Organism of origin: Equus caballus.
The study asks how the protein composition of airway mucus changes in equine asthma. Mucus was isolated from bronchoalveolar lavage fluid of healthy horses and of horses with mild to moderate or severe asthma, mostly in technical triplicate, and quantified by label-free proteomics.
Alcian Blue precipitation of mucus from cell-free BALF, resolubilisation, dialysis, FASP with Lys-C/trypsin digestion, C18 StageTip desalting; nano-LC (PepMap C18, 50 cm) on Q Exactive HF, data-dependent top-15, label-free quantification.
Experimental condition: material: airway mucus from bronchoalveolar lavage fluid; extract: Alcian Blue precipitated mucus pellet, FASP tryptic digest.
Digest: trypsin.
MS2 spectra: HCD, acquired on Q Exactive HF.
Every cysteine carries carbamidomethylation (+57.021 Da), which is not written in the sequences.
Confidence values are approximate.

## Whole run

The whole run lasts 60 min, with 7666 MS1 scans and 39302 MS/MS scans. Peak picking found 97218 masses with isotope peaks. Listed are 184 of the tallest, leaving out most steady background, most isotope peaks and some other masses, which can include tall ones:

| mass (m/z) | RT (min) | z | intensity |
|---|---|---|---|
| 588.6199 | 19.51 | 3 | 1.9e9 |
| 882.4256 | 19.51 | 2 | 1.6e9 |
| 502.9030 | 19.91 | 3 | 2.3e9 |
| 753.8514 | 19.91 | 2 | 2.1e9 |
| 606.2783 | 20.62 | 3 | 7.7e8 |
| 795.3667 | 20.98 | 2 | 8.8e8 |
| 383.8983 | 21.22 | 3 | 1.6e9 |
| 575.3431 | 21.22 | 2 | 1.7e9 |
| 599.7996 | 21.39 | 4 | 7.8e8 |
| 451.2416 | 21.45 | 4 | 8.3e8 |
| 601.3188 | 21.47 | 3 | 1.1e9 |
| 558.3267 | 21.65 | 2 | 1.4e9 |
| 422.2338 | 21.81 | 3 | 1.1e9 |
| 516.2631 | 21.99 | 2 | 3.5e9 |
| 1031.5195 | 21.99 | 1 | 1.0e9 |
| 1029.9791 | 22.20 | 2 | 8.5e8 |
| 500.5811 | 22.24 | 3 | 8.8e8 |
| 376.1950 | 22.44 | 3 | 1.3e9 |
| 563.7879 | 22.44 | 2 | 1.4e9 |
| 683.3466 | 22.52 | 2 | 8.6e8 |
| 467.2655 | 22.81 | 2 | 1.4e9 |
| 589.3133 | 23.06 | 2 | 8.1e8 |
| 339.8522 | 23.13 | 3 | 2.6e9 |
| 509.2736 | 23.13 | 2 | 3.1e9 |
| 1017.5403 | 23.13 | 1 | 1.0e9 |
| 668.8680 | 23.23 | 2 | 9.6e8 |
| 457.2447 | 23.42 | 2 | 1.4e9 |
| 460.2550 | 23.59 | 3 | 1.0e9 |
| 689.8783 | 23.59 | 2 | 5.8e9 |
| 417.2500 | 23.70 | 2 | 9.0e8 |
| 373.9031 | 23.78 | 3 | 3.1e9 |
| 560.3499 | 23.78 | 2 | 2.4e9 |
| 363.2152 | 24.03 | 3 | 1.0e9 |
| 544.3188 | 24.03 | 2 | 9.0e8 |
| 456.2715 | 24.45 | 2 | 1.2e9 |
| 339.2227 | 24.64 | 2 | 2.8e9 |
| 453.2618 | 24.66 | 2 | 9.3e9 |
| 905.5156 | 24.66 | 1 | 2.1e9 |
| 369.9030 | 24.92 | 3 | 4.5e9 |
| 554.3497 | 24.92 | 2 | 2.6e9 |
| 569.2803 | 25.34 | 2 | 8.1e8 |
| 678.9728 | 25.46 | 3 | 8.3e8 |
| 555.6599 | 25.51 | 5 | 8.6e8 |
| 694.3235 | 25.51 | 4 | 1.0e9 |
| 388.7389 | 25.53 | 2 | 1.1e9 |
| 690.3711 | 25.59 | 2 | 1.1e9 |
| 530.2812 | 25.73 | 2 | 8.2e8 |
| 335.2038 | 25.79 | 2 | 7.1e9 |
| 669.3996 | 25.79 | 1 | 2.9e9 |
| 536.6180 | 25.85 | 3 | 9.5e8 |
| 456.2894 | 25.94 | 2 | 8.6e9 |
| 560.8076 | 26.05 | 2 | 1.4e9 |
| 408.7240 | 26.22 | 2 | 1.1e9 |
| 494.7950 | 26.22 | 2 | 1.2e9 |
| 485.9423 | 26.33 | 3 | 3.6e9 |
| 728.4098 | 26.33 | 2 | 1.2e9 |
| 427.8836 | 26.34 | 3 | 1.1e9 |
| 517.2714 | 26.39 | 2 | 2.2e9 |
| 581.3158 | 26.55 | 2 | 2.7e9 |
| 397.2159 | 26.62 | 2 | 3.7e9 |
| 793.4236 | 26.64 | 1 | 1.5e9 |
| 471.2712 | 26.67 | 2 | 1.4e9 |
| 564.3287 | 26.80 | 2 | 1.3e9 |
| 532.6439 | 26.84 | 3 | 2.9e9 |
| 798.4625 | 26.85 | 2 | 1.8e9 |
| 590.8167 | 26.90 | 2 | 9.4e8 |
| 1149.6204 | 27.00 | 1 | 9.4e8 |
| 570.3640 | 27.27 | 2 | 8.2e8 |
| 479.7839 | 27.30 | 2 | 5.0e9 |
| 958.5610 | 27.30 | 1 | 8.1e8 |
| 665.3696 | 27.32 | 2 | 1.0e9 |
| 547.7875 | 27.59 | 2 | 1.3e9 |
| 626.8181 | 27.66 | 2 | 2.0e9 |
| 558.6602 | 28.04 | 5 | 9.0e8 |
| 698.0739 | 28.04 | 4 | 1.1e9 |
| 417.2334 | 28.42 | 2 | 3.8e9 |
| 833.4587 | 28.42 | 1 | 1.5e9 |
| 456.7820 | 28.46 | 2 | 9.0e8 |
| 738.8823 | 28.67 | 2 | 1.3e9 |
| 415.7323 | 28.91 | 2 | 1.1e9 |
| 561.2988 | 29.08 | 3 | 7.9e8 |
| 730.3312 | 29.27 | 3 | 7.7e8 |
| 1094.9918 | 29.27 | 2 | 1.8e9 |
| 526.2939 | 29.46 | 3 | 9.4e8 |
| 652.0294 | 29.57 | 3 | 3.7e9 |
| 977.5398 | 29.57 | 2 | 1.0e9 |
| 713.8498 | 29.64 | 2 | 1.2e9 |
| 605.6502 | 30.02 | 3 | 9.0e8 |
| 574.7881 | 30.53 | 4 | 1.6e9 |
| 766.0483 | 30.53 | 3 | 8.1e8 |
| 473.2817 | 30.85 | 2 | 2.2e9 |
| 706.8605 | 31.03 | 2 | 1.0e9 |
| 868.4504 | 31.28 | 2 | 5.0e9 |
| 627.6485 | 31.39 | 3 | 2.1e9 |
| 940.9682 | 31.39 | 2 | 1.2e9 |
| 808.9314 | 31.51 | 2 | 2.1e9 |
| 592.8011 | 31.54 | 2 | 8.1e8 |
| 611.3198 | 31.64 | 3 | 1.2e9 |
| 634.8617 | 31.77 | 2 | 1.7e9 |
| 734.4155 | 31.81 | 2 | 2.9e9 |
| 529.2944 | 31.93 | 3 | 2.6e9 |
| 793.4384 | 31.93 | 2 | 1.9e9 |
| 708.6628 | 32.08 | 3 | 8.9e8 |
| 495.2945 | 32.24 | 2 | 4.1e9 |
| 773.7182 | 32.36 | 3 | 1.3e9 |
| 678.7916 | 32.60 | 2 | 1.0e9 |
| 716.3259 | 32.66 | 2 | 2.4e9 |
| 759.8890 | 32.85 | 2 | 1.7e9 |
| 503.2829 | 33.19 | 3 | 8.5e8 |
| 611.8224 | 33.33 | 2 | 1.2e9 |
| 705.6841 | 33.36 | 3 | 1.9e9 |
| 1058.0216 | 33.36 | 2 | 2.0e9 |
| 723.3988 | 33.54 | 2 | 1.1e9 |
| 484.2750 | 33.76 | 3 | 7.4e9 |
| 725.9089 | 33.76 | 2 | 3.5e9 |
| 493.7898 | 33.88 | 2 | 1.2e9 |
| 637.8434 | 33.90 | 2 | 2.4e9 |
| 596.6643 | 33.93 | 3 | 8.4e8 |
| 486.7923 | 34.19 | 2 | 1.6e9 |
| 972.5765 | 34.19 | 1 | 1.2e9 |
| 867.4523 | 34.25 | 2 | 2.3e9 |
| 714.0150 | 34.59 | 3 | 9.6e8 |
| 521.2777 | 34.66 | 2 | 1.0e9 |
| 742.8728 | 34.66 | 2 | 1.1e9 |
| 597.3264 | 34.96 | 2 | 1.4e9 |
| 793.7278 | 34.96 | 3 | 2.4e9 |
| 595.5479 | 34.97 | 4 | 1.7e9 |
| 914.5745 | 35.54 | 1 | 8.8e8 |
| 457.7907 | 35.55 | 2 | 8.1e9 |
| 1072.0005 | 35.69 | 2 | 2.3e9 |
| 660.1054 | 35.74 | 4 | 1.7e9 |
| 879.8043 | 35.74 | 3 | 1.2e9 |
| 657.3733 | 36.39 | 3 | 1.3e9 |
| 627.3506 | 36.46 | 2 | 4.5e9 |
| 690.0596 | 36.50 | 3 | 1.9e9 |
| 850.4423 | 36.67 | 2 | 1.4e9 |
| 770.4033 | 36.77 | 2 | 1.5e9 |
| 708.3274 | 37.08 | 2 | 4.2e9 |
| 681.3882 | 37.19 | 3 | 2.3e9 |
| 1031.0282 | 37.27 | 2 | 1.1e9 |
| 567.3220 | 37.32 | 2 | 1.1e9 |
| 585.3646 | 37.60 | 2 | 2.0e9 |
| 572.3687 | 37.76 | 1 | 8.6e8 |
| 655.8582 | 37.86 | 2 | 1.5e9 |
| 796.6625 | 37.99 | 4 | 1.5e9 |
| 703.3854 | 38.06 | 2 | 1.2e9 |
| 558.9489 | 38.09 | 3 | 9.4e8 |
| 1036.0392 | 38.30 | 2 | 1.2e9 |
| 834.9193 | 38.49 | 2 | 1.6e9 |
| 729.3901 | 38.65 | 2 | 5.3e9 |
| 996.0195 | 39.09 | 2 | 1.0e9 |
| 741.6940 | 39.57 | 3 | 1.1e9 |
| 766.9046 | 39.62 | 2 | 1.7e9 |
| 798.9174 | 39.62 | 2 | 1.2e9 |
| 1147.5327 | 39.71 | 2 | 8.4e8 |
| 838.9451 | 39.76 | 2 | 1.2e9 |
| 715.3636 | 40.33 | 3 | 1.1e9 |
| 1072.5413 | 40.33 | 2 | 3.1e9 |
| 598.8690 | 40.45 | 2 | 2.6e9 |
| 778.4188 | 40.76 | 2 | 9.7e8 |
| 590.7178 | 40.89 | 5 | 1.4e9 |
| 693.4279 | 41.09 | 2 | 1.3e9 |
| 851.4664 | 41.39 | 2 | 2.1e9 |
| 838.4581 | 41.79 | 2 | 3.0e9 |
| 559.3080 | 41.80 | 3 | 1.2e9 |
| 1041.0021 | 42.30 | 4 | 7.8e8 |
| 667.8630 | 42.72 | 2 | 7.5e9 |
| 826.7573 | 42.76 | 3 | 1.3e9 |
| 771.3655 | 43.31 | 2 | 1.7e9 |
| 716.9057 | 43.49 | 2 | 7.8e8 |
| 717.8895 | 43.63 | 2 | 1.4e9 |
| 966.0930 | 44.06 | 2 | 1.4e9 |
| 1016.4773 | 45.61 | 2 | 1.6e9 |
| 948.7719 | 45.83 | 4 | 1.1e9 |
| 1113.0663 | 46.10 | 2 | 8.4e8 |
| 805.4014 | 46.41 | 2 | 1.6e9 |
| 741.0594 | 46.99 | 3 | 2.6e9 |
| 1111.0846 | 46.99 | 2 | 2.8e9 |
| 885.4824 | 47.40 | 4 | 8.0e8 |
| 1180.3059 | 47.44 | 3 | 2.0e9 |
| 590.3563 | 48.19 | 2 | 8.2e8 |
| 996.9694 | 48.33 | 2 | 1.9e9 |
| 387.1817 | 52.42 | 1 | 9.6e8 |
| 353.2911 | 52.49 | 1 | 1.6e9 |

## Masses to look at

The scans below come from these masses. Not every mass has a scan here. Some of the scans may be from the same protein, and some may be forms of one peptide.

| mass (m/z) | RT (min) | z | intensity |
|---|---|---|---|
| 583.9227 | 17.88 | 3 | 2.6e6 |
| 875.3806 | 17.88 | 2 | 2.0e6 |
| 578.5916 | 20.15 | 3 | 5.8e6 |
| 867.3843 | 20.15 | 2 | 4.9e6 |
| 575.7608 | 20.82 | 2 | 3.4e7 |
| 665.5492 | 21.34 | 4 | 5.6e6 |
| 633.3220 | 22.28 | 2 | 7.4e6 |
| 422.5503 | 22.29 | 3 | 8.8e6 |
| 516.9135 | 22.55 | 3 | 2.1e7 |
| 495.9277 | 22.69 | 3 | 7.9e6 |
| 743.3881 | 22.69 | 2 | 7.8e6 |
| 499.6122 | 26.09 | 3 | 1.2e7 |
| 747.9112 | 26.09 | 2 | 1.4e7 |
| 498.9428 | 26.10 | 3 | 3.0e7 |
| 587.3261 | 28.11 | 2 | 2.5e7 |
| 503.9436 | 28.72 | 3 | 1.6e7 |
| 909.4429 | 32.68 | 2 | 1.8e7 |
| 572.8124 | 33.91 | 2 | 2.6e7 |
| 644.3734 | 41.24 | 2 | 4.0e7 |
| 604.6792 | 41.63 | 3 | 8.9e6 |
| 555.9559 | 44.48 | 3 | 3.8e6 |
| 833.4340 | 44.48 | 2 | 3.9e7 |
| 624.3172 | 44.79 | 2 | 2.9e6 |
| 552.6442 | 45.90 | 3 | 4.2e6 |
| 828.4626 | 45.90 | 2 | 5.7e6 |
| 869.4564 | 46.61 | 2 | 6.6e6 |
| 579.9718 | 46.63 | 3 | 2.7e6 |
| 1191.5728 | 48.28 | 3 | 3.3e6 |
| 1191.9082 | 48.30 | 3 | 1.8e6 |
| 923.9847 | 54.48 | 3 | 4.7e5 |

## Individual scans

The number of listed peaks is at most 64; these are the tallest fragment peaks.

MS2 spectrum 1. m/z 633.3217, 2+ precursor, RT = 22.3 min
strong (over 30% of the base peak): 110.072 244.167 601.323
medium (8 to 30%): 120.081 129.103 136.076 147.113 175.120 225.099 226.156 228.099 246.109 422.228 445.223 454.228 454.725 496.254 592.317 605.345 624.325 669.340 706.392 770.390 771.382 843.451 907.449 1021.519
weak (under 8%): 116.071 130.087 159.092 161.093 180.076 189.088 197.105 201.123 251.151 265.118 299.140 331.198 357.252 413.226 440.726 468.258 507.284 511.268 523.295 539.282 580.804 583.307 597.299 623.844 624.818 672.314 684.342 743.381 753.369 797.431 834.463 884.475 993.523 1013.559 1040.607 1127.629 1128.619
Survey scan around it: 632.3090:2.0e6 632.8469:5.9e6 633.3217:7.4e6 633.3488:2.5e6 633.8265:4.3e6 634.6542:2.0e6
What each peak is:
* 175.12 = y1 +R
* 669.34 = y5
* 770.39 = y6 +T
* 907.45 = y7 +H
* 454.23 = y7 2+
* 539.28 = y9 2+ +GL
* 189.09 = b2 +ST
* 246.11 = b3 +G
* 496.25 = b5 +LH
* 597.30 = b6 +T
* 605.35 = y5-CH4SO
* 706.39 = y6-CH4SO
* 753.37 = y6-NH3
* 843.45 = y7-CH4SO
* 422.23 = y7-CH4SO 2+
* 445.22 = y7-H2O 2+
* 1013.56 = y9-CH4SO
* 507.28 = y9-CH4SO 2+
* 580.80 = y10-H2O 2+
* 228.10 = b3-H2O
* 161.09 = a2
* 468.26 = a5
* 601.32 = parent-CH4SO 2+
* 110.07 = imm(H)
* 120.08 = imm(F)
Suggested sequence: STGLHTSM(+15.99)LFR
Posterior probability: 99%
From: Mucin 4, cell surface associated (A0A5F5PJL2)
Likely interfering peptide: HSSFVNVHLPK [z=2] - y1 147.11, b2 225.10, y2 244.17, y3 357.25, b6 672.31, b7 771.38, b9 1021.52, y10 1127.63

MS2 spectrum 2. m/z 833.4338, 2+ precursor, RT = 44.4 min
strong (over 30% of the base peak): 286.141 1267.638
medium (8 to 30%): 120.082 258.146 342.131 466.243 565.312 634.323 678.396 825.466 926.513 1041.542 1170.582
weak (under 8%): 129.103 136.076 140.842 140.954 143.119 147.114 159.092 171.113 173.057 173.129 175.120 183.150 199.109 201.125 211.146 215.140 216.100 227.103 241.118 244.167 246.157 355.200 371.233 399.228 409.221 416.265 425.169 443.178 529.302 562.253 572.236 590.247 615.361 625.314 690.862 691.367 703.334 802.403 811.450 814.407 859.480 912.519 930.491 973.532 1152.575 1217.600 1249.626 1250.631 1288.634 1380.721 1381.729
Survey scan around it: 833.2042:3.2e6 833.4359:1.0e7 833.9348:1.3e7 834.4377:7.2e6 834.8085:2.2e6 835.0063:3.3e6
What each peak is:
* 175.12 = y1 +R
* 246.16 = y2 +A
* 409.22 = y3 +Y
* 466.24 = y4 +G
* 565.31 = y5 +V
* 678.40 = y6 +I
* 825.47 = y7 +F
* 926.51 = y8 +T
* 1041.54 = y9 +D
* 1170.58 = y10 +E
* 1267.64 = y11 +P
* 634.32 = y11 2+
* 1380.72 = y12 +L
* 690.86 = y12 2+
* 173.06 = b2 +DG
* 286.14 = b3 +L
* 399.23 = b4 +L
* 1152.58 = y10-H2O
* 1249.63 = y11-H2O
* 258.15 = a3
* 371.23 = a4
* 143.12 = internal GL-CO
* 171.11 = internal GL
* 183.15 = internal LP-CO
* 199.11 = internal PE-CO
* 211.15 = internal LP
* 227.10 = internal PE
* 342.13 = internal PED
* 443.18 = internal PEDT
* 590.25 = internal PEDTF
* 703.33 = internal PEDTFI
* 120.08 = imm(F)
* 136.08 = imm(Y)
* 691.37 = y12 2+ 13C
* 1250.63 = y11-H2O 13C
* 1381.73 = y12 13C
Suggested sequence: DGLLPEDTFIVGYAR
Posterior probability: 99%
From: Glucose-6-phosphate 1-dehydrogenase (G6PD, F7DMG5)
Likely interfering peptide: VSNGAGPMVVSLVADENPFAQGALR [z=3] - y4 416.27, y6 615.36, y8 859.48, y9 973.53, y11 1217.60, y12 1288.63

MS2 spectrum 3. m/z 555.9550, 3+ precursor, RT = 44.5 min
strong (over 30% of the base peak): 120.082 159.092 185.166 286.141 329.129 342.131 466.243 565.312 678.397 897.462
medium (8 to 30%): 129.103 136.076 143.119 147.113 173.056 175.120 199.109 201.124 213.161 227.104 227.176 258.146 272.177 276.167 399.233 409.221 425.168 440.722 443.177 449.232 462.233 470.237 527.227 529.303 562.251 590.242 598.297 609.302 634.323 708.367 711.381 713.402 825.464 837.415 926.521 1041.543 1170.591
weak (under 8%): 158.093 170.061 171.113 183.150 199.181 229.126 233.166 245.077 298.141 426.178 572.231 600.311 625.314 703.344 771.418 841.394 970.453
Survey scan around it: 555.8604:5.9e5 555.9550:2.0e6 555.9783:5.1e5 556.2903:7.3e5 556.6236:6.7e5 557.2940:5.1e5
Same neutral mass as scan 2, at another charge and at about the same time. Shared peaks include that scan's y4, y5, y6, y7, y8, y9, y10 and y11 2+.
What each peak is:
* 175.12 = y1 +R
* 409.22 = y3 +YA
* 466.24 = y4 +G
* 565.31 = y5 +V
* 678.40 = y6 +I
* 825.46 = y7 +F
* 926.52 = y8 +T
* 1041.54 = y9 +D
* 1170.59 = y10 +E
* 634.32 = y11 2+ +P
* 173.06 = b2 +DG
* 286.14 = b3 +L
* 841.39 = b8
* 158.09 = y1-NH3
* 970.45 = b9-H2O
* 258.15 = a3
* 143.12 = internal GL-CO
* 171.11 = internal GL
* 185.17 = internal IV-CO
* 199.11 = internal PE-CO
* 199.18 = internal LL-CO
* 213.16 = internal IV
* 227.10 = internal PE
* 227.18 = internal LL
* 245.08 = internal ED
* 342.13 = internal PED
* 443.18 = internal PEDT
* 120.08 = imm(F)
* 136.08 = imm(Y)
Suggested sequence: DGLLPEDTFIVGYAR
Posterior probability: 99%
From: Glucose-6-phosphate 1-dehydrogenase (G6PD, F7DMG5)

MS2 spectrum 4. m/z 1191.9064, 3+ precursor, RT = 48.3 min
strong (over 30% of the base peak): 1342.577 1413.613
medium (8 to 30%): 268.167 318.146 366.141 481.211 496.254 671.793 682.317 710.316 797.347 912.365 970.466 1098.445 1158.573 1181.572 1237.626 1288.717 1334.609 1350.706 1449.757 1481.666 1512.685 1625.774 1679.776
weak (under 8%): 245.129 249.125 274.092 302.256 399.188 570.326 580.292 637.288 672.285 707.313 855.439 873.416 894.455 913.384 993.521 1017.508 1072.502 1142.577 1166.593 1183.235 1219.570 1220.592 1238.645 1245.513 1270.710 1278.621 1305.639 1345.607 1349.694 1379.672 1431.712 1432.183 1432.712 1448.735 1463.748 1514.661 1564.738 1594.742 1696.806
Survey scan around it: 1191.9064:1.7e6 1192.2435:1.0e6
What each peak is:
* 496.25 = y4
* 682.32 = y6 +AD
* 797.35 = y7 +D
* 912.37 = y8 +D
* 1098.45 = y9 +W
* 1245.51 = y10 +F
* 1342.58 = y11 +P
* 671.79 = y11 2+
* 1413.61 = y12 +A
* 707.31 = y12 2+
* 1512.69 = y13 +V
* 1625.77 = y14 +L
* 1696.81 = y15 +A
* 1431.71 = y27 2+
* 249.13 = b2 +TF
* 710.32 = b6
* 1017.51 = b9 +PPL
* 1278.62 = b12 +GGF
* 1379.67 = b13 +T
* 1564.74 = b15 +GQ
* 1679.78 = b16 +D
* 245.13 = y2-NH3
* 318.15 = b3-H2O
* 481.21 = b4-H2O
* 268.17 = internal PLG
Suggested sequence: TFSYPNPPLGGFTGQDPVALVAPFWDDADFSSR picked at isotope +2
Posterior probability: 99%
From: Mucin 4, cell surface associated (A0A5F5PJL2)

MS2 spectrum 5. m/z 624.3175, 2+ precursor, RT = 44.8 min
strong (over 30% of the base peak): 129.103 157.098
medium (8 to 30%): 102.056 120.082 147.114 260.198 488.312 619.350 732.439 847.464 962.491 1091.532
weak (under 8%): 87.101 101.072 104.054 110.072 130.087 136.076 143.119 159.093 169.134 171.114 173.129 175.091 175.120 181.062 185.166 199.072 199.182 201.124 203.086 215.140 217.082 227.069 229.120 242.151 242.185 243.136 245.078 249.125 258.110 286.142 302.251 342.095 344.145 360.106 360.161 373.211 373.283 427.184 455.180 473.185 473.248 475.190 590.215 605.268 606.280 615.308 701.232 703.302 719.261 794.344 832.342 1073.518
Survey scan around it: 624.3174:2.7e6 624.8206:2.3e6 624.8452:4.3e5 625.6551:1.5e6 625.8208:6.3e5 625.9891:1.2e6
What each peak is:
* 147.11 = y1 +K
* 260.20 = y2 +L
* 373.28 = y3 +L
* 488.31 = y4 +D
* 619.35 = y5 +M
* 732.44 = y6 +L
* 847.46 = y7 +D
* 962.49 = y8 +D
* 1091.53 = y9 +E
* 157.10 = b2 +GV
* 286.14 = b3 +E
* 130.09 = y1-NH3
* 242.19 = y2-H2O
* 1073.52 = y9-H2O
* 129.10 = a2
* 615.31 = parent-H2O 2+
* 201.12 = internal VE-CO
* 217.08 = internal ED-CO
* 227.07 = internal ED-H2O
* 229.12 = internal VE
* 245.08 = internal ED
* 342.10 = internal EDD-H2O
* 344.15 = internal VED
* 360.11 = internal EDD
* 360.16 = internal DLM
* 473.25 = internal LMDL
* 475.19 = internal DDLM
* 102.06 = imm(E)
* 104.05 = imm(M)
Suggested sequence: GVEDDLMDLLK
Posterior probability: 99%
From: Serine/threonine-protein phosphatase CPPED1 (CPPED1, A0A9L0STP2)

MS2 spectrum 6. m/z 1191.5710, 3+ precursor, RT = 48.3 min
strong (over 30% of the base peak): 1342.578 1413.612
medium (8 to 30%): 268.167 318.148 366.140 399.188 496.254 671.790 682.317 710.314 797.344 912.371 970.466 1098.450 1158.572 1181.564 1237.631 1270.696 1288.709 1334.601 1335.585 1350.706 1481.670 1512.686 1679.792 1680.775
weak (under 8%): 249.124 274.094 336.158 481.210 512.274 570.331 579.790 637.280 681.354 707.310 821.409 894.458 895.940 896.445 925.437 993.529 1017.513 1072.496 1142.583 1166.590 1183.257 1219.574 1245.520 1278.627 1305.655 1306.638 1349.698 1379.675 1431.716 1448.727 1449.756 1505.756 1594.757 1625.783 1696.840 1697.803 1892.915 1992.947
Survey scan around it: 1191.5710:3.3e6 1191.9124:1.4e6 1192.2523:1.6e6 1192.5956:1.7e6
What each peak is:
* 496.25 = y4
* 682.32 = y6 +AD
* 797.34 = y7 +D
* 912.37 = y8 +D
* 1098.45 = y9 +W
* 1245.52 = y10 +F
* 1342.58 = y11 +P
* 671.79 = y11 2+
* 1413.61 = y12 +A
* 707.31 = y12 2+
* 1512.69 = y13 +V
* 1625.78 = y14 +L
* 1892.92 = y17 +PVA
* 1431.72 = y27 2+
* 249.12 = b2 +TF
* 336.16 = b3 +S
* 710.31 = b6 +YPN
* 1017.51 = b9 +PPL
* 1278.63 = b12 +GGF
* 1379.68 = b13 +T
* 1679.79 = b16 +GQD
* 318.15 = b3-H2O
* 481.21 = b4-H2O
* 268.17 = internal PLG
Suggested sequence: TFSYPNPPLGGFTGQDPVALVAPFWDDADFSSR picked at isotope +1
Posterior probability: 98%
From: Mucin 4, cell surface associated (A0A5F5PJL2)

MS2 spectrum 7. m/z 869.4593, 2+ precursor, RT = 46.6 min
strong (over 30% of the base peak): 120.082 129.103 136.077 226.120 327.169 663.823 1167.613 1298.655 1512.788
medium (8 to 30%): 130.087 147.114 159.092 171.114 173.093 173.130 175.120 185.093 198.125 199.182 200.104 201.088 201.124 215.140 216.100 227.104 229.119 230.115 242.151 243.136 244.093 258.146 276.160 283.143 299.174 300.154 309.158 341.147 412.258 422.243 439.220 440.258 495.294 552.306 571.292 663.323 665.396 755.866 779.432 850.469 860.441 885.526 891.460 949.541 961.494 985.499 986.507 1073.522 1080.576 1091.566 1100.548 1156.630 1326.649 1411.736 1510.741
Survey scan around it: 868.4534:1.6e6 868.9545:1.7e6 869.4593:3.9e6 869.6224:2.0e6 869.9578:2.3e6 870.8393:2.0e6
What each peak is:
* 147.11 = y1 +K
* 276.16 = y2 +E
* 439.22 = y3 +Y
* 552.31 = y4 +L
* 665.40 = y5 +L
* 779.43 = y6 +N
* 850.47 = y7 +A
* 949.54 = y8 +V
* 1080.58 = y9 +M
* 1167.61 = y10 +S
* 1298.66 = y11 +M
* 1411.74 = y12 +L
* 1512.79 = y13 +T
* 226.12 = b2 +PQ
* 327.17 = b3 +T
* 440.26 = b4 +L
* 571.29 = b5 +M
* 1073.52 = b10
* 129.10 = y1-H2O
* 130.09 = y1-NH3
* 258.15 = y2-H2O
* 309.16 = b3-H2O
* 422.24 = b4-H2O
* 198.13 = a2
* 299.17 = a3
* 412.26 = a4
* 860.44 = parent-H2O 2+
* 171.11 = internal VA
* 215.14 = internal TL
* 230.12 = internal QT
* 136.08 = imm(Y)
Suggested sequence: PQTLMSMVANLLYEK
Posterior probability: 99%
From: Proteasome subunit beta (PSMB3, A0A9L0RCS2)

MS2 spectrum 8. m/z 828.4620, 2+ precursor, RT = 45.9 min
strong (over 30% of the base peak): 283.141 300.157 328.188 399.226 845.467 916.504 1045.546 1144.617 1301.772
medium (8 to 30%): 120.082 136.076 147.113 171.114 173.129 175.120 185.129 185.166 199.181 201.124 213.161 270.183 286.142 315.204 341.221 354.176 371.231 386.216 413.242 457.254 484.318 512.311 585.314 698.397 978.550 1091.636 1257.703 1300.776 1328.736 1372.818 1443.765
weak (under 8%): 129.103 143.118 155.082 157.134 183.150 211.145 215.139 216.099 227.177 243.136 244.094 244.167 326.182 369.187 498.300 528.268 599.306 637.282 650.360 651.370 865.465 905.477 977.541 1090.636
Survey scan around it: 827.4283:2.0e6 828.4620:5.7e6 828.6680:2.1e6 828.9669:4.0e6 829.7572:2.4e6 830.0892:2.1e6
What each peak is:
* 175.12 = y1 +R
* 386.22 = y3 +PN
* 457.25 = y4 +A
* 585.31 = y5 +Q
* 698.40 = y6 +L
* 845.47 = y7 +F
* 916.50 = y8 +A
* 1045.55 = y9 +E
* 1144.62 = y10 +V
* 1257.70 = y11 +I
* 1328.74 = y12 +A
* 1443.77 = y13 +D
* 213.16 = b2 +LV
* 328.19 = b3 +D
* 399.23 = b4 +A
* 512.31 = b5 +I
* 369.19 = y3-NH3
* 185.17 = a2
* 371.23 = a4
* 484.32 = a5
* 157.13 = internal AI-CO
* 185.13 = internal AI
* 283.14 = internal APN
* 286.14 = internal VDA
* 300.16 = internal DAI
* 413.24 = internal AIVE
* 120.08 = imm(F)
Suggested sequence: LVDAIVEAFLQAPNR
Posterior probability: 99%
From: Mucin 4, cell surface associated (A0A5F5PJL2)

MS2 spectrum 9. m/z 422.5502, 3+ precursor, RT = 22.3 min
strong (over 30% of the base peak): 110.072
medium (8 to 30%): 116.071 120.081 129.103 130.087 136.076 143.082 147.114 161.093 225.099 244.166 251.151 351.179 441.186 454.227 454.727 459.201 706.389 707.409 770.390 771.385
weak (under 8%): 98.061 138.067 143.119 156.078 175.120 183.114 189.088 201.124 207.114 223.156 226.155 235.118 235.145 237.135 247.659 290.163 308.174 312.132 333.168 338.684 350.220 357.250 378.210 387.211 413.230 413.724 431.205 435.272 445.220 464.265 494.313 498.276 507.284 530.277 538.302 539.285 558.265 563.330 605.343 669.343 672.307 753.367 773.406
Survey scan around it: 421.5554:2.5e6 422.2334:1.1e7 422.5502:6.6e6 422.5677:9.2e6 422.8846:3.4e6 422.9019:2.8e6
Same neutral mass as scan 1, in a different charge state and at about the same time. The peaks in common include that scan's b2, y1, y5, y6, y7 2+ and y9 2+.
What each peak is:
* 175.12 = y1 +R
* 435.27 = y3 +LF
* 669.34 = y5 +SM(+15.99)
* 770.39 = y6 +T
* 454.23 = y7 2+ +H
* 539.29 = y9 2+ +GL
* 189.09 = b2 +ST
* 605.34 = y5-CH4SO
* 706.39 = y6-CH4SO
* 753.37 = y6-NH3
* 445.22 = y7-H2O 2+
* 507.28 = y9-CH4SO 2+
* 530.28 = y9-H2O 2+
* 161.09 = a2
* 308.17 = internal GLH
* 110.07 = imm(H)
* 120.08 = imm(F)
* 454.73 = y7 2+ 13C
Suggested sequence: STGLHTSM(+15.99)LFR
Posterior probability: 99%
From: Mucin 4, cell surface associated (A0A5F5PJL2)
Likely interfering peptide: HSSFVNVHLPK [z=3] - y1 147.11, b2 225.10, y2 244.17, b3 312.13, y3 357.25, b4 459.20, y4 494.31, b7 771.39

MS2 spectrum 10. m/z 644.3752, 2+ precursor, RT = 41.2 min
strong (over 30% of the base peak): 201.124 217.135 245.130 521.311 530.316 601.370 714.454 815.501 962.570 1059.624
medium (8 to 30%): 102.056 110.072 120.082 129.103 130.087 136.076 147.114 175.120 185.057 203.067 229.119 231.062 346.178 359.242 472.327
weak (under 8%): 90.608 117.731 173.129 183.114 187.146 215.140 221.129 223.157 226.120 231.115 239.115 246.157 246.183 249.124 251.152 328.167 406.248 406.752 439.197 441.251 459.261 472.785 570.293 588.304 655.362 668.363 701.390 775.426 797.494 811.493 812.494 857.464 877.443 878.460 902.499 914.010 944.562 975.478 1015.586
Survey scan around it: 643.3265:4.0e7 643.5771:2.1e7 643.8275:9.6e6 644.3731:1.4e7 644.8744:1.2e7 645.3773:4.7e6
What each peak is:
* 175.12 = y1 +R
* 246.16 = y2 +A
* 359.24 = y3 +L
* 472.33 = y4 +I
* 601.37 = y5 +E
* 714.45 = y6 +L
* 815.50 = y7 +T
* 962.57 = y8 +F
* 1059.62 = y9 +P
* 530.32 = y9 2+
* 229.12 = b2 +VE
* 797.49 = y7-H2O
* 944.56 = y8-H2O
* 472.79 = y8-H2O 2+
* 521.31 = y9-H2O 2+
* 201.12 = a2
* 187.15 = internal TL-CO
* 215.14 = internal TL
* 217.14 = internal PF-CO
* 221.13 = internal FT-CO
* 231.12 = internal FT-H2O
* 245.13 = internal PF
* 249.12 = internal FT
* 328.17 = internal PFT-H2O
* 346.18 = internal PFT
* 459.26 = internal PFTL
* 588.30 = internal PFTLE
* 701.39 = internal PFTLEI
* 102.06 = imm(E)
* 120.08 = imm(F)
Suggested sequence: VEPFTLEILAR
Posterior probability: 99%
From: Mucin 4, cell surface associated (A0A5F5PJL2)

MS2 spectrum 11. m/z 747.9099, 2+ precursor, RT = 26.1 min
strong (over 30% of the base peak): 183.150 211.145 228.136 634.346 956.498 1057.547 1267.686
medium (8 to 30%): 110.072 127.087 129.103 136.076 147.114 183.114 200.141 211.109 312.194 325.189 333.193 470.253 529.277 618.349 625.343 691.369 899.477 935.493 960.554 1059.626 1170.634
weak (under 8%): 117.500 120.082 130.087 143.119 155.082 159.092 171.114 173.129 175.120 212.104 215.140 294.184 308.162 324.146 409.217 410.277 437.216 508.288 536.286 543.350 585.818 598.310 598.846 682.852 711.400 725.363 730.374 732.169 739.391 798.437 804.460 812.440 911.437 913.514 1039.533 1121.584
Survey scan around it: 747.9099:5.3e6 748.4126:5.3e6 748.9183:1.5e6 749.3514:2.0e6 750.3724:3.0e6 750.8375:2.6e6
What each peak is:
* 147.11 = y1 +K
* 333.19 = y2 +W
* 470.25 = y3 +H
* 598.31 = y4 +Q
* 711.40 = y5 +L
* 812.44 = y6 +T
* 899.48 = y7 +S
* 956.50 = y8 +G
* 1057.55 = y9 +T
* 529.28 = y9 2+
* 1170.63 = y10 +I
* 585.82 = y10 2+
* 1267.69 = y11 +P
* 634.35 = y11 2+
* 691.37 = y12 2+ +N
* 228.14 = b2 +IN
* 325.19 = b3 +P
* 129.10 = y1-H2O
* 130.09 = y1-NH3
* 1039.53 = y9-H2O
* 625.34 = y11-H2O 2+
* 682.85 = y12-NH3 2+
* 211.11 = b2-NH3
* 308.16 = b3-NH3
* 200.14 = a2
* 739.39 = parent-NH3 2+
* 183.15 = internal PI-CO
* 211.15 = internal PI
* 212.10 = internal NP
* 215.14 = internal IT
* 294.18 = internal PIT-H2O
* 312.19 = internal PIT
* 324.15 = internal HW
* 110.07 = imm(H)
* 159.09 = imm(W)
Suggested sequence: INPITGSTLQHWK
Posterior probability: 99%
From: Mucin 4, cell surface associated (A0A5F5PJL2)

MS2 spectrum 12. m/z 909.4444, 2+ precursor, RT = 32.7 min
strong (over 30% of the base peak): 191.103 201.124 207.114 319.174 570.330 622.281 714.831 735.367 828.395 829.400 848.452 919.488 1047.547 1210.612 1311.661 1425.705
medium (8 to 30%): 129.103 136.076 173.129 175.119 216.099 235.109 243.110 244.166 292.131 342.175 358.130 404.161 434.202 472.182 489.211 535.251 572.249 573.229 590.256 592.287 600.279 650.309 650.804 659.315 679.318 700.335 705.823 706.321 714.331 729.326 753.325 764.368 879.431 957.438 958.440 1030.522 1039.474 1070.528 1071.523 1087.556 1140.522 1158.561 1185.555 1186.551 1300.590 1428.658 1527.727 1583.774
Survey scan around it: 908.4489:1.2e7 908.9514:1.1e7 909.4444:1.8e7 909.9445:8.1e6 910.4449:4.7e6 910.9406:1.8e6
What each peak is:
* 175.12 = y1 +R
* 319.17 = y3 +GS
* 434.20 = y4 +D
* 535.25 = y5 +T
* 622.28 = y6 +S
* 735.37 = y7 +L
* 848.45 = y8 +I
* 919.49 = y9 +A
* 1047.55 = y10 +Q
* 1210.61 = y11 +Y
* 1311.66 = y12 +T
* 1425.71 = y13 +N
* 1583.77 = y15 +GT
* 235.11 = b2 +SF
* 292.13 = b3 +G
* 1030.52 = y10-NH3
* 489.21 = b5-H2O
* 590.26 = b6-H2O
* 753.33 = b7-H2O
* 207.11 = a2
* 173.13 = internal LS-CO
* 201.12 = internal LS
* 216.10 = internal TN
* 136.08 = imm(Y)
Suggested sequence: SFGTNTYQAILSTDGSR
Posterior probability: 99%
From: Mucin 4, cell surface associated (A0A5F5PJL2)

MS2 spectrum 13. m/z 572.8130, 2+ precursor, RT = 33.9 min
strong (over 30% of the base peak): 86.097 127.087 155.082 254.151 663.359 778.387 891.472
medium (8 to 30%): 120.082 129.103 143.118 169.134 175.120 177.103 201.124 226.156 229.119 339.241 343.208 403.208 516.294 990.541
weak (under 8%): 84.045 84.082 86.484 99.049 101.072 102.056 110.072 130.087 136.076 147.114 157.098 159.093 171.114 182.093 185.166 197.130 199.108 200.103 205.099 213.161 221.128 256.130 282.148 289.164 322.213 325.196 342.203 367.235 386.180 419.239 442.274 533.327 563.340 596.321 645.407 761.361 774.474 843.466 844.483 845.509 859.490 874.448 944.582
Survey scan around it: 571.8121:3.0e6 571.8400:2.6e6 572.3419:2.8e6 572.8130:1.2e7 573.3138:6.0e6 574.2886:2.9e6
What each peak is:
* 175.12 = y1 +R
* 289.16 = y2 +N
* 403.21 = y3 +N
* 516.29 = y4 +L
* 663.36 = y5 +F
* 778.39 = y6 +D
* 891.47 = y7 +I
* 990.54 = y8 +V
* 155.08 = b2 +GP
* 254.15 = b3 +V
* 367.24 = b4 +I
* 386.18 = y3-NH3
* 761.36 = y6-NH3
* 874.45 = y7-NH3
* 127.09 = a2
* 226.16 = a3
* 339.24 = a4
* 169.13 = internal PV-CO
* 185.17 = internal VI-CO
* 197.13 = internal PV
* 201.12 = internal ID-CO
* 213.16 = internal VI
* 229.12 = internal ID
* 86.10 = imm(L/I)
* 120.08 = imm(F)
Suggested sequence: GPVIDFLNNR
Posterior probability: 99%
From: Mucin 4, cell surface associated (A0A5F5PJL2)

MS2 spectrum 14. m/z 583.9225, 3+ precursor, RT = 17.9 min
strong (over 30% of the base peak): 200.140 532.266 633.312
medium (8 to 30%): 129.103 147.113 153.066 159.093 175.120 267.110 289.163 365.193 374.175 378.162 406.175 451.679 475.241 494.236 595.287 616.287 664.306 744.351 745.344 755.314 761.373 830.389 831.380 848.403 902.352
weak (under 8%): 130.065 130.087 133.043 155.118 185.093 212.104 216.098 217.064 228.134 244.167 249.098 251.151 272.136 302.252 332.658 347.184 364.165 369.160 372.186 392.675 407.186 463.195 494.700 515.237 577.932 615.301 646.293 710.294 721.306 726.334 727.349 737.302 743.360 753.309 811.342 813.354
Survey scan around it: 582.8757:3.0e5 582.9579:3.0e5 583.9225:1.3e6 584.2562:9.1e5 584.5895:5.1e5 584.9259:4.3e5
What each peak is:
* 175.12 = y1 +R
* 289.16 = y2 +N
* 475.24 = y3 +W
* 532.27 = y4 +G
* 633.31 = y5 +T
* 761.37 = y6 +Q
* 848.40 = y7 +S
* 228.13 = b2 +NI
* 365.19 = b3 +H
* 494.24 = b4 +E
* 595.29 = b5 +T
* 755.31 = b6 +C
* 378.16 = b6 2+
* 902.35 = b7 +M(+15.99)
* 451.68 = b7 2+
* 272.14 = y2-NH3
* 515.24 = y4-NH3
* 615.30 = y5-H2O
* 616.29 = y5-NH3
* 743.36 = y6-H2O
* 744.35 = y6-NH3
* 372.19 = y6-H2O 2+
* 830.39 = y7-H2O
* 831.38 = y7-NH3
* 753.31 = y12-NH3 2+
* 347.18 = b3-H2O
* 737.30 = b6-H2O
* 369.16 = b6-H2O 2+
* 200.14 = a2
* 216.10 = internal SQ
* 249.10 = internal HE-H2O
* 251.15 = internal IH
* 267.11 = internal HE
* 133.04 = imm(C(cam))
* 159.09 = imm(W)
Suggested sequence: NIHETCM(+15.99)SQTGWNR
Posterior probability: 99%
From: Glucose-6-phosphate 1-dehydrogenase (G6PD, F7DMG5)

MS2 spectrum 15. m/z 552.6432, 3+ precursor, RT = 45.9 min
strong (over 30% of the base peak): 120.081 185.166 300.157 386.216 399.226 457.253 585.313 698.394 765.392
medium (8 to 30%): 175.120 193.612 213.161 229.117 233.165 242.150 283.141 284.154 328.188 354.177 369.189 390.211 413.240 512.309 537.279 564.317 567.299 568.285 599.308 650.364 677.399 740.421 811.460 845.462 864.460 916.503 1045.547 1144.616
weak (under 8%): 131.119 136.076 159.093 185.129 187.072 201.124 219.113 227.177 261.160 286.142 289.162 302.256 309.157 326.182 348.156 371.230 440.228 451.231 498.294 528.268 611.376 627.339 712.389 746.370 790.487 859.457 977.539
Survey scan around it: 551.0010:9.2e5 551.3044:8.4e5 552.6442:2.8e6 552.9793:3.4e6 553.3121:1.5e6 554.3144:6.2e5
Same neutral mass as scan 8, at another charge and at about the same time. Shared peaks include scan 8's y3, y4, y5, y6, y7, y8, y9 and y10.
What each peak is:
* 175.12 = y1 +R
* 289.16 = y2 +N
* 386.22 = y3 +P
* 193.61 = y3 2+
* 457.25 = y4 +A
* 585.31 = y5 +Q
* 698.39 = y6 +L
* 845.46 = y7 +F
* 916.50 = y8 +A
* 1045.55 = y9 +E
* 1144.62 = y10 +V
* 213.16 = b2 +LV
* 328.19 = b3 +D
* 399.23 = b4 +A
* 512.31 = b5 +I
* 611.38 = b6 +V
* 740.42 = b7 +E
* 811.46 = b8 +A
* 369.19 = y3-NH3
* 440.23 = y4-NH3
* 568.29 = y5-NH3
* 185.17 = a2
* 371.23 = a4
* 185.13 = internal AI
* 187.07 = internal DA
* 201.12 = internal VE-CO
* 219.11 = internal AF
* 229.12 = internal VE
* 233.17 = internal FL-CO
* 242.15 = internal LQ
* 261.16 = internal FL
* 283.14 = internal APN
* 286.14 = internal VDA
* 300.16 = internal DAI
* 348.16 = internal EAF
* 413.24 = internal AIVE
* 120.08 = imm(F)
Suggested sequence: LVDAIVEAFLQAPNR
Posterior probability: 99%
From: Mucin 4, cell surface associated (A0A5F5PJL2)

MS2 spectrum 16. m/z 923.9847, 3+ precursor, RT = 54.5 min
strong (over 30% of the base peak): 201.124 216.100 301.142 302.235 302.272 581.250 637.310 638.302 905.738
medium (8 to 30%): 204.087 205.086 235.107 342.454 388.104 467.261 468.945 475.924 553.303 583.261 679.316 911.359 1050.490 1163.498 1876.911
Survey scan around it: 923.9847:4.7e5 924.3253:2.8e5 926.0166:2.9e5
What each peak is: -
Suggested sequence: no confident match

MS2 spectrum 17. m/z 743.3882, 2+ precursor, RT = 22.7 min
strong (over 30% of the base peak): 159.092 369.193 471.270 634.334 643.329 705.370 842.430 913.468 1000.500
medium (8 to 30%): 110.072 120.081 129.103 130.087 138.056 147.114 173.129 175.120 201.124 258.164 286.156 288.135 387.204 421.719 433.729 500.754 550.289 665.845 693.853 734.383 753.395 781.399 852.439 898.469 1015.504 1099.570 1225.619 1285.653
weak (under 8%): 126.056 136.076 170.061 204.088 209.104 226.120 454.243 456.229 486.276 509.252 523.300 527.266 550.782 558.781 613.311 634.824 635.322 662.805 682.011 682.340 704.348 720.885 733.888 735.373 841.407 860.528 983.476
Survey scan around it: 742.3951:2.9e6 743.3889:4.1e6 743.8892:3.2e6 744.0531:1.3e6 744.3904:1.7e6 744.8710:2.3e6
What each peak is:
* 175.12 = y1 +R
* 471.27 = y4 +PAQ
* 634.33 = y5 +Y
* 705.37 = y6 +A
* 842.43 = y7 +H
* 421.72 = y7 2+
* 913.47 = y8 +A
* 1000.50 = y9 +S
* 500.75 = y9 2+
* 1099.57 = y10 +V
* 550.29 = y10 2+
* 1285.65 = y11 +W
* 643.33 = y11 2+
* 693.85 = y12 2+ +T
* 201.12 = b2 +VT
* 387.20 = b3 +W
* 486.28 = b4 +V
* 781.40 = b7 +SAH
* 852.44 = b8 +A
* 1015.50 = b9 +Y
* 286.16 = y2-NH3
* 454.24 = y4-NH3
* 983.48 = y9-NH3
* 369.19 = b3-H2O
* 173.13 = a2
* 734.38 = parent-H2O 2+
* 209.10 = internal AH
* 288.14 = internal TW
* 110.07 = imm(H)
* 136.08 = imm(Y)
* 159.09 = imm(W)
Suggested sequence: VTWVSAHAYPAQR
Posterior probability: 99%
From: Mucin 4, cell surface associated (A0A5F5PJL2)

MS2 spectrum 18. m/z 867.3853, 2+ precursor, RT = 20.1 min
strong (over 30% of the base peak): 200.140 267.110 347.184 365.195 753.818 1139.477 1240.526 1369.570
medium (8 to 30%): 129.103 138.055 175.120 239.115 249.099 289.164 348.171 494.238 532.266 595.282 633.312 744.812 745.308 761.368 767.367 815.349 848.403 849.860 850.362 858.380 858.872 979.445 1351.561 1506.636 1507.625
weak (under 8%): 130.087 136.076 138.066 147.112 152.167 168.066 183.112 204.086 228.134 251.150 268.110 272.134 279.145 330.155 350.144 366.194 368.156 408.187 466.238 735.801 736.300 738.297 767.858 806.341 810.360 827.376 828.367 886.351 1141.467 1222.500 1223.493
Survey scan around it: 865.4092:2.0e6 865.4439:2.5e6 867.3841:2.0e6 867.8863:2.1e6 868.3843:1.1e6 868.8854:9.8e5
Compared with scan 14, the neutral mass is about 15.99 Da lighter. Shared peaks include that scan's b4, b5, y1, y2, y4, y5, y6 and y7. Shifted by that mass: that scan's b7 to 886.35.
What each peak is:
* 175.12 = y1 +R
* 289.16 = y2 +N
* 532.27 = y4 +GW
* 633.31 = y5 +T
* 761.37 = y6 +Q
* 848.40 = y7 +S
* 979.45 = y8 +M
* 1139.48 = y9 +C
* 1240.53 = y10 +T
* 1369.57 = y11 +E
* 1506.64 = y12 +H
* 753.82 = y12 2+
* 810.36 = y13 2+ +I
* 228.13 = b2 +NI
* 365.20 = b3 +H
* 494.24 = b4 +E
* 595.28 = b5 +T
* 886.35 = b7 +CM
* 272.13 = y2-NH3
* 1223.49 = y10-NH3
* 1351.56 = y11-H2O
* 744.81 = y12-H2O 2+
* 745.31 = y12-NH3 2+
* 347.18 = b3-H2O
* 348.17 = b3-NH3
* 738.30 = b6-NH3
* 200.14 = a2
* 858.38 = parent-H2O 2+
* 858.87 = parent-NH3 2+
* 239.12 = internal HE-CO
* 249.10 = internal HE-H2O
* 251.15 = internal IH
* 267.11 = internal HE
* 368.16 = internal HET
Suggested sequence: NIHETCMSQTGWNR
Posterior probability: 99%
From: Glucose-6-phosphate 1-dehydrogenase (G6PD, F7DMG5)

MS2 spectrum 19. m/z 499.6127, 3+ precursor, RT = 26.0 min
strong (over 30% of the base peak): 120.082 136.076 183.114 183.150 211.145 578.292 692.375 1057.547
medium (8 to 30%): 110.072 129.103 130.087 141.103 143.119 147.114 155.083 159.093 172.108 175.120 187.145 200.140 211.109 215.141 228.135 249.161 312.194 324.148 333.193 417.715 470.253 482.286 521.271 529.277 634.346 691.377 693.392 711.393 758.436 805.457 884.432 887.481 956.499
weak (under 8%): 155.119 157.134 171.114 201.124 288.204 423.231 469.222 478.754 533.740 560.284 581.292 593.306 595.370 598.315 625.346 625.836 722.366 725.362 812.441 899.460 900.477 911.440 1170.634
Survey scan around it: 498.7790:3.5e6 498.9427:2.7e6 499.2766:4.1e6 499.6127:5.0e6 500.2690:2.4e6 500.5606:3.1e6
What each peak is:
* 147.11 = y1 +K
* 333.19 = y2 +W
* 470.25 = y3 +H
* 598.32 = y4 +Q
* 711.39 = y5 +L
* 812.44 = y6 +T
* 956.50 = y8 +GS
* 478.75 = y8 2+
* 1057.55 = y9 +T
* 529.28 = y9 2+
* 1170.63 = y10 +I
* 634.35 = y11 2+ +P
* 423.23 = y11 3+
* 228.14 = b2 +IN
* 129.10 = y1-H2O
* 130.09 = y1-NH3
* 581.29 = y4-NH3
* 625.35 = y11-H2O 2+
* 625.84 = y11-NH3 2+
* 211.11 = b2-NH3
* 200.14 = a2
* 312.19 = internal PIT
* 110.07 = imm(H)
* 159.09 = imm(W)
Suggested sequence: INPITGSTLQHWK picked at isotope +2
Posterior probability: 99%
From: Mucin 4, cell surface associated (A0A5F5PJL2)

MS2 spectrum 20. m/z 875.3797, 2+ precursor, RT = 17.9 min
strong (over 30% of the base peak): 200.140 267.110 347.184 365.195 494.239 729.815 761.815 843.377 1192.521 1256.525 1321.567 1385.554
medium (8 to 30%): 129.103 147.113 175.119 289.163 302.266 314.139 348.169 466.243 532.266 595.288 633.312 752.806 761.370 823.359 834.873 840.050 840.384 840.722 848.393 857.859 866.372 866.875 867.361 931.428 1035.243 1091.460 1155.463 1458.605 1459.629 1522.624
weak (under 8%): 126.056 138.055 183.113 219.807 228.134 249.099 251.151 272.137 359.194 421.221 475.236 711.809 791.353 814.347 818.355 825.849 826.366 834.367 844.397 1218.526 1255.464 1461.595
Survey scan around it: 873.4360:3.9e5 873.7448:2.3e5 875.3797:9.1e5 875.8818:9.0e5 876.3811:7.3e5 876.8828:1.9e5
The same neutral mass as scan 14, in a different charge state and at about the same time. Recurring here: that scan's b5, y1, y2, y3, y4, y5, y6 and y7.
What each peak is:
* 175.12 = y1 +R
* 289.16 = y2 +N
* 475.24 = y3 +W
* 532.27 = y4 +G
* 633.31 = y5 +T
* 761.37 = y6 +Q
* 848.39 = y7 +S
* 1155.46 = y9 +CM(+15.99)
* 1256.53 = y10 +T
* 1385.55 = y11 +E
* 1522.62 = y12 +H
* 761.82 = y12 2+
* 818.36 = y13 2+ +I
* 228.13 = b2 +NI
* 365.20 = b3 +H
* 494.24 = b4 +E
* 595.29 = b5 +T
* 1461.60 = b12
* 272.14 = y2-NH3
* 1192.52 = y10-CH4SO
* 1321.57 = y11-CH4SO
* 729.82 = y12-CH4SO 2+
* 752.81 = y12-H2O 2+
* 347.18 = b3-H2O
* 348.17 = b3-NH3
* 200.14 = a2
* 466.24 = a4
* 843.38 = parent-CH4SO 2+
* 866.37 = parent-H2O 2+
* 866.88 = parent-NH3 2+
* 249.10 = internal HE-H2O
* 251.15 = internal IH
* 267.11 = internal HE
Suggested sequence: NIHETCM(+15.99)SQTGWNR
Posterior probability: 99%
From: Glucose-6-phosphate 1-dehydrogenase (G6PD, F7DMG5)

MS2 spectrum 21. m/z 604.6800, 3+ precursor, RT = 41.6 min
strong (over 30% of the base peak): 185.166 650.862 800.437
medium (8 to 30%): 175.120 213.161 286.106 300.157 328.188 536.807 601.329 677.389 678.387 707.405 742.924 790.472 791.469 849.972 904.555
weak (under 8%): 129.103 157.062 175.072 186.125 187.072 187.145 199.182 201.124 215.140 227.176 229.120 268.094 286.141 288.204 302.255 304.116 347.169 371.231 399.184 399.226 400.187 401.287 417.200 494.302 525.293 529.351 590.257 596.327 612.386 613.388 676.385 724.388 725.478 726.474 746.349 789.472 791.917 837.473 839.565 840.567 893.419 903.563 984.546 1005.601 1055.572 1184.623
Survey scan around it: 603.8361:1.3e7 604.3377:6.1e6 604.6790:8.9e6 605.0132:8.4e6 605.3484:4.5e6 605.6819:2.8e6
Relative to scan 8, the neutral mass is about 156.11 Da heavier. Recurring here: scan 8's b2, b3, b4 and y1.
What each peak is:
* 175.12 = y1 +R
* 536.81 = y9 2+
* 601.33 = y10 2+ +E
* 650.86 = y11 2+ +V
* 707.41 = y12 2+ +I
* 742.92 = y13 2+ +A
* 800.44 = y14 2+ +D
* 849.97 = y15 2+ +V
* 213.16 = b2 +LV
* 328.19 = b3 +D
* 399.23 = b4 +A
* 525.29 = y4-NH3
* 596.33 = y5-NH3
* 724.39 = y6-NH3
* 837.47 = y7-NH3
* 984.55 = y8-NH3
* 1055.57 = y9-NH3
* 1184.62 = y10-NH3
* 791.92 = y14-NH3 2+
* 494.30 = b5-H2O
* 185.17 = a2
* 371.23 = a4
* 187.07 = internal DA
* 201.12 = internal VE-CO
* 229.12 = internal VE
* 286.14 = internal VDA
* 300.16 = internal DAI
Suggested sequence: LVDAIVEAFLQAPNRR
Posterior probability: 99%
From: Mucin 4, cell surface associated (A0A5F5PJL2)

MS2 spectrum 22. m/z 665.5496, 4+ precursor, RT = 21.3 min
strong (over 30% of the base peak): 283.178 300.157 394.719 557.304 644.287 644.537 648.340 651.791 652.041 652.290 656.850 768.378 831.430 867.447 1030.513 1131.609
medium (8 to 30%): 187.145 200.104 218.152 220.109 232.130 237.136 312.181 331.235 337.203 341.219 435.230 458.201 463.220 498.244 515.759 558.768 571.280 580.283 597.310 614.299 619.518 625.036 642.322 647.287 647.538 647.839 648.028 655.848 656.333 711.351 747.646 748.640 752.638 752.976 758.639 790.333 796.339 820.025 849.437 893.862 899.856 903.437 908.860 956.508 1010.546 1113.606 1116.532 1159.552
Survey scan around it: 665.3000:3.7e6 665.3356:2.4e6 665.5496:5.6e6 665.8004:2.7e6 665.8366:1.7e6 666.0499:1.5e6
What each peak is: -
Suggested sequence: none found

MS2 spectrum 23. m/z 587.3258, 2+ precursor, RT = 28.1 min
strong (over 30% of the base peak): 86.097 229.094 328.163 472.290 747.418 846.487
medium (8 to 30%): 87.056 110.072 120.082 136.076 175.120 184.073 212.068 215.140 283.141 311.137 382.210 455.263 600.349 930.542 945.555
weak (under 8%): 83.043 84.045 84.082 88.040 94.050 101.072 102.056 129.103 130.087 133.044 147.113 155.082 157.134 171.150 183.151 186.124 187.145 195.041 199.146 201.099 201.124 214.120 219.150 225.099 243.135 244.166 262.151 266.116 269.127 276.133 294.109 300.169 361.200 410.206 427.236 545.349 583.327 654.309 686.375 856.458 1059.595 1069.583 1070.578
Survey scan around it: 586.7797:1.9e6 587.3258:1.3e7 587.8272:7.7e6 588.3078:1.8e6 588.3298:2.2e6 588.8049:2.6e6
What each peak is:
* 175.12 = y1 +R
* 262.15 = y2 +S
* 472.29 = y4 +PL
* 600.35 = y5 +Q
* 747.42 = y6 +F
* 846.49 = y7 +V
* 945.56 = y8 +V
* 1059.60 = y9 +N
* 229.09 = b2 +NN
* 328.16 = b3 +V
* 427.24 = b4 +V
* 455.26 = y4-NH3
* 583.33 = y5-NH3
* 212.07 = b2-NH3
* 311.14 = b3-NH3
* 410.21 = b4-NH3
* 87.06 = a1
* 201.10 = a2
* 300.17 = a3
* 171.15 = internal VV-CO
* 186.12 = internal NV-CO
* 199.15 = internal VV
* 201.12 = internal LS
* 214.12 = internal NV
* 276.13 = internal FQ
* 84.05 = imm(Q-NH3)
* 86.10 = imm(L/I)
* 101.07 = imm(Q)
* 120.08 = imm(F)
Suggested sequence: NNVVFQPLSR
Posterior probability: 99%
From: Mucin 4, cell surface associated (A0A5F5PJL2)

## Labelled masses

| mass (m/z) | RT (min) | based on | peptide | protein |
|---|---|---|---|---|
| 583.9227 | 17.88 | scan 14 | NIHETCM(+15.99)SQTGWNR | G6PD |
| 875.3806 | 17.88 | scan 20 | NIHETCM(+15.99)SQTGWNR | G6PD |
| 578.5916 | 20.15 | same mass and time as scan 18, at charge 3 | NIHETCMSQTGWNR | G6PD |
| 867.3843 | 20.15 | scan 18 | NIHETCMSQTGWNR | G6PD |
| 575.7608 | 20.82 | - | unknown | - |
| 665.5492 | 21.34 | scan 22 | unknown | - |
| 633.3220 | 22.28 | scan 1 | STGLHTSM(+15.99)LFR | Mucin 4, cell surface associated (A0A5F5PJL2) |
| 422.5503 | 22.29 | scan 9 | STGLHTSM(+15.99)LFR | Mucin 4, cell surface associated (A0A5F5PJL2) |
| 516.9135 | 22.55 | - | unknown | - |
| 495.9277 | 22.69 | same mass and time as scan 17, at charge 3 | VTWVSAHAYPAQR | Mucin 4, cell surface associated (A0A5F5PJL2) |
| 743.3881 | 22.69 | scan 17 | VTWVSAHAYPAQR | Mucin 4, cell surface associated (A0A5F5PJL2) |
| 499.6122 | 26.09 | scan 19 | INPITGSTLQHWK picked at isotope +2 | Mucin 4, cell surface associated (A0A5F5PJL2) |
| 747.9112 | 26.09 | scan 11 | INPITGSTLQHWK | Mucin 4, cell surface associated (A0A5F5PJL2) |
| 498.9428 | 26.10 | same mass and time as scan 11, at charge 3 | INPITGSTLQHWK | Mucin 4, cell surface associated (A0A5F5PJL2) |
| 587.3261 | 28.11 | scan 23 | NNVVFQPLSR | Mucin 4, cell surface associated (A0A5F5PJL2) |
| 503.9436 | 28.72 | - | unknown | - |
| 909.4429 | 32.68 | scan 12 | SFGTNTYQAILSTDGSR | Mucin 4, cell surface associated (A0A5F5PJL2) |
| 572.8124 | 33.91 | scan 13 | GPVIDFLNNR | Mucin 4, cell surface associated (A0A5F5PJL2) |
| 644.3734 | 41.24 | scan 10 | VEPFTLEILAR | Mucin 4, cell surface associated (A0A5F5PJL2) |
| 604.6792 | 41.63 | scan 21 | LVDAIVEAFLQAPNRR | Mucin 4, cell surface associated (A0A5F5PJL2) |
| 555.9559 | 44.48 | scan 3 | DGLLPEDTFIVGYAR | G6PD |
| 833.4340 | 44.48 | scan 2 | DGLLPEDTFIVGYAR | G6PD |
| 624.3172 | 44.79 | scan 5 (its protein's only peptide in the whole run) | GVEDDLMDLLK | CPPED1 (rests on one peptide) |
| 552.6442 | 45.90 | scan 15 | LVDAIVEAFLQAPNR | Mucin 4, cell surface associated (A0A5F5PJL2) |
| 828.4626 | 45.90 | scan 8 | LVDAIVEAFLQAPNR | Mucin 4, cell surface associated (A0A5F5PJL2) |
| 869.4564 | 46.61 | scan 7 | PQTLMSMVANLLYEK | PSMB3 |
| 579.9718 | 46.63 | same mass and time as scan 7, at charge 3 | PQTLMSMVANLLYEK | PSMB3 |
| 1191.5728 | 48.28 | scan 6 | TFSYPNPPLGGFTGQDPVALVAPFWDDADFSSR picked at isotope +1 | Mucin 4, cell surface associated (A0A5F5PJL2) |
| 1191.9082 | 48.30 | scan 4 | TFSYPNPPLGGFTGQDPVALVAPFWDDADFSSR picked at isotope +2 | Mucin 4, cell surface associated (A0A5F5PJL2) |
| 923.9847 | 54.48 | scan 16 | unknown | - |

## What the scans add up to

- Scans 1, 4, 6, 8, 9, 10, 11, 12, 13, 15, 17, 19, 21 and 23: 10 peptides of Mucin 4, cell surface associated (A0A5F5PJL2). These scans cover residues 138-170, 214-243, 692-702, 769-779, 978-990, 1001-1026 and 1035-1044 of its 1175 residues.
- Scans 2, 3, 14, 18 and 20: 2 peptides of Glucose-6-phosphate 1-dehydrogenase (G6PD, F7DMG5). These scans cover residues 98-112 and 193-206 of its 555 residues.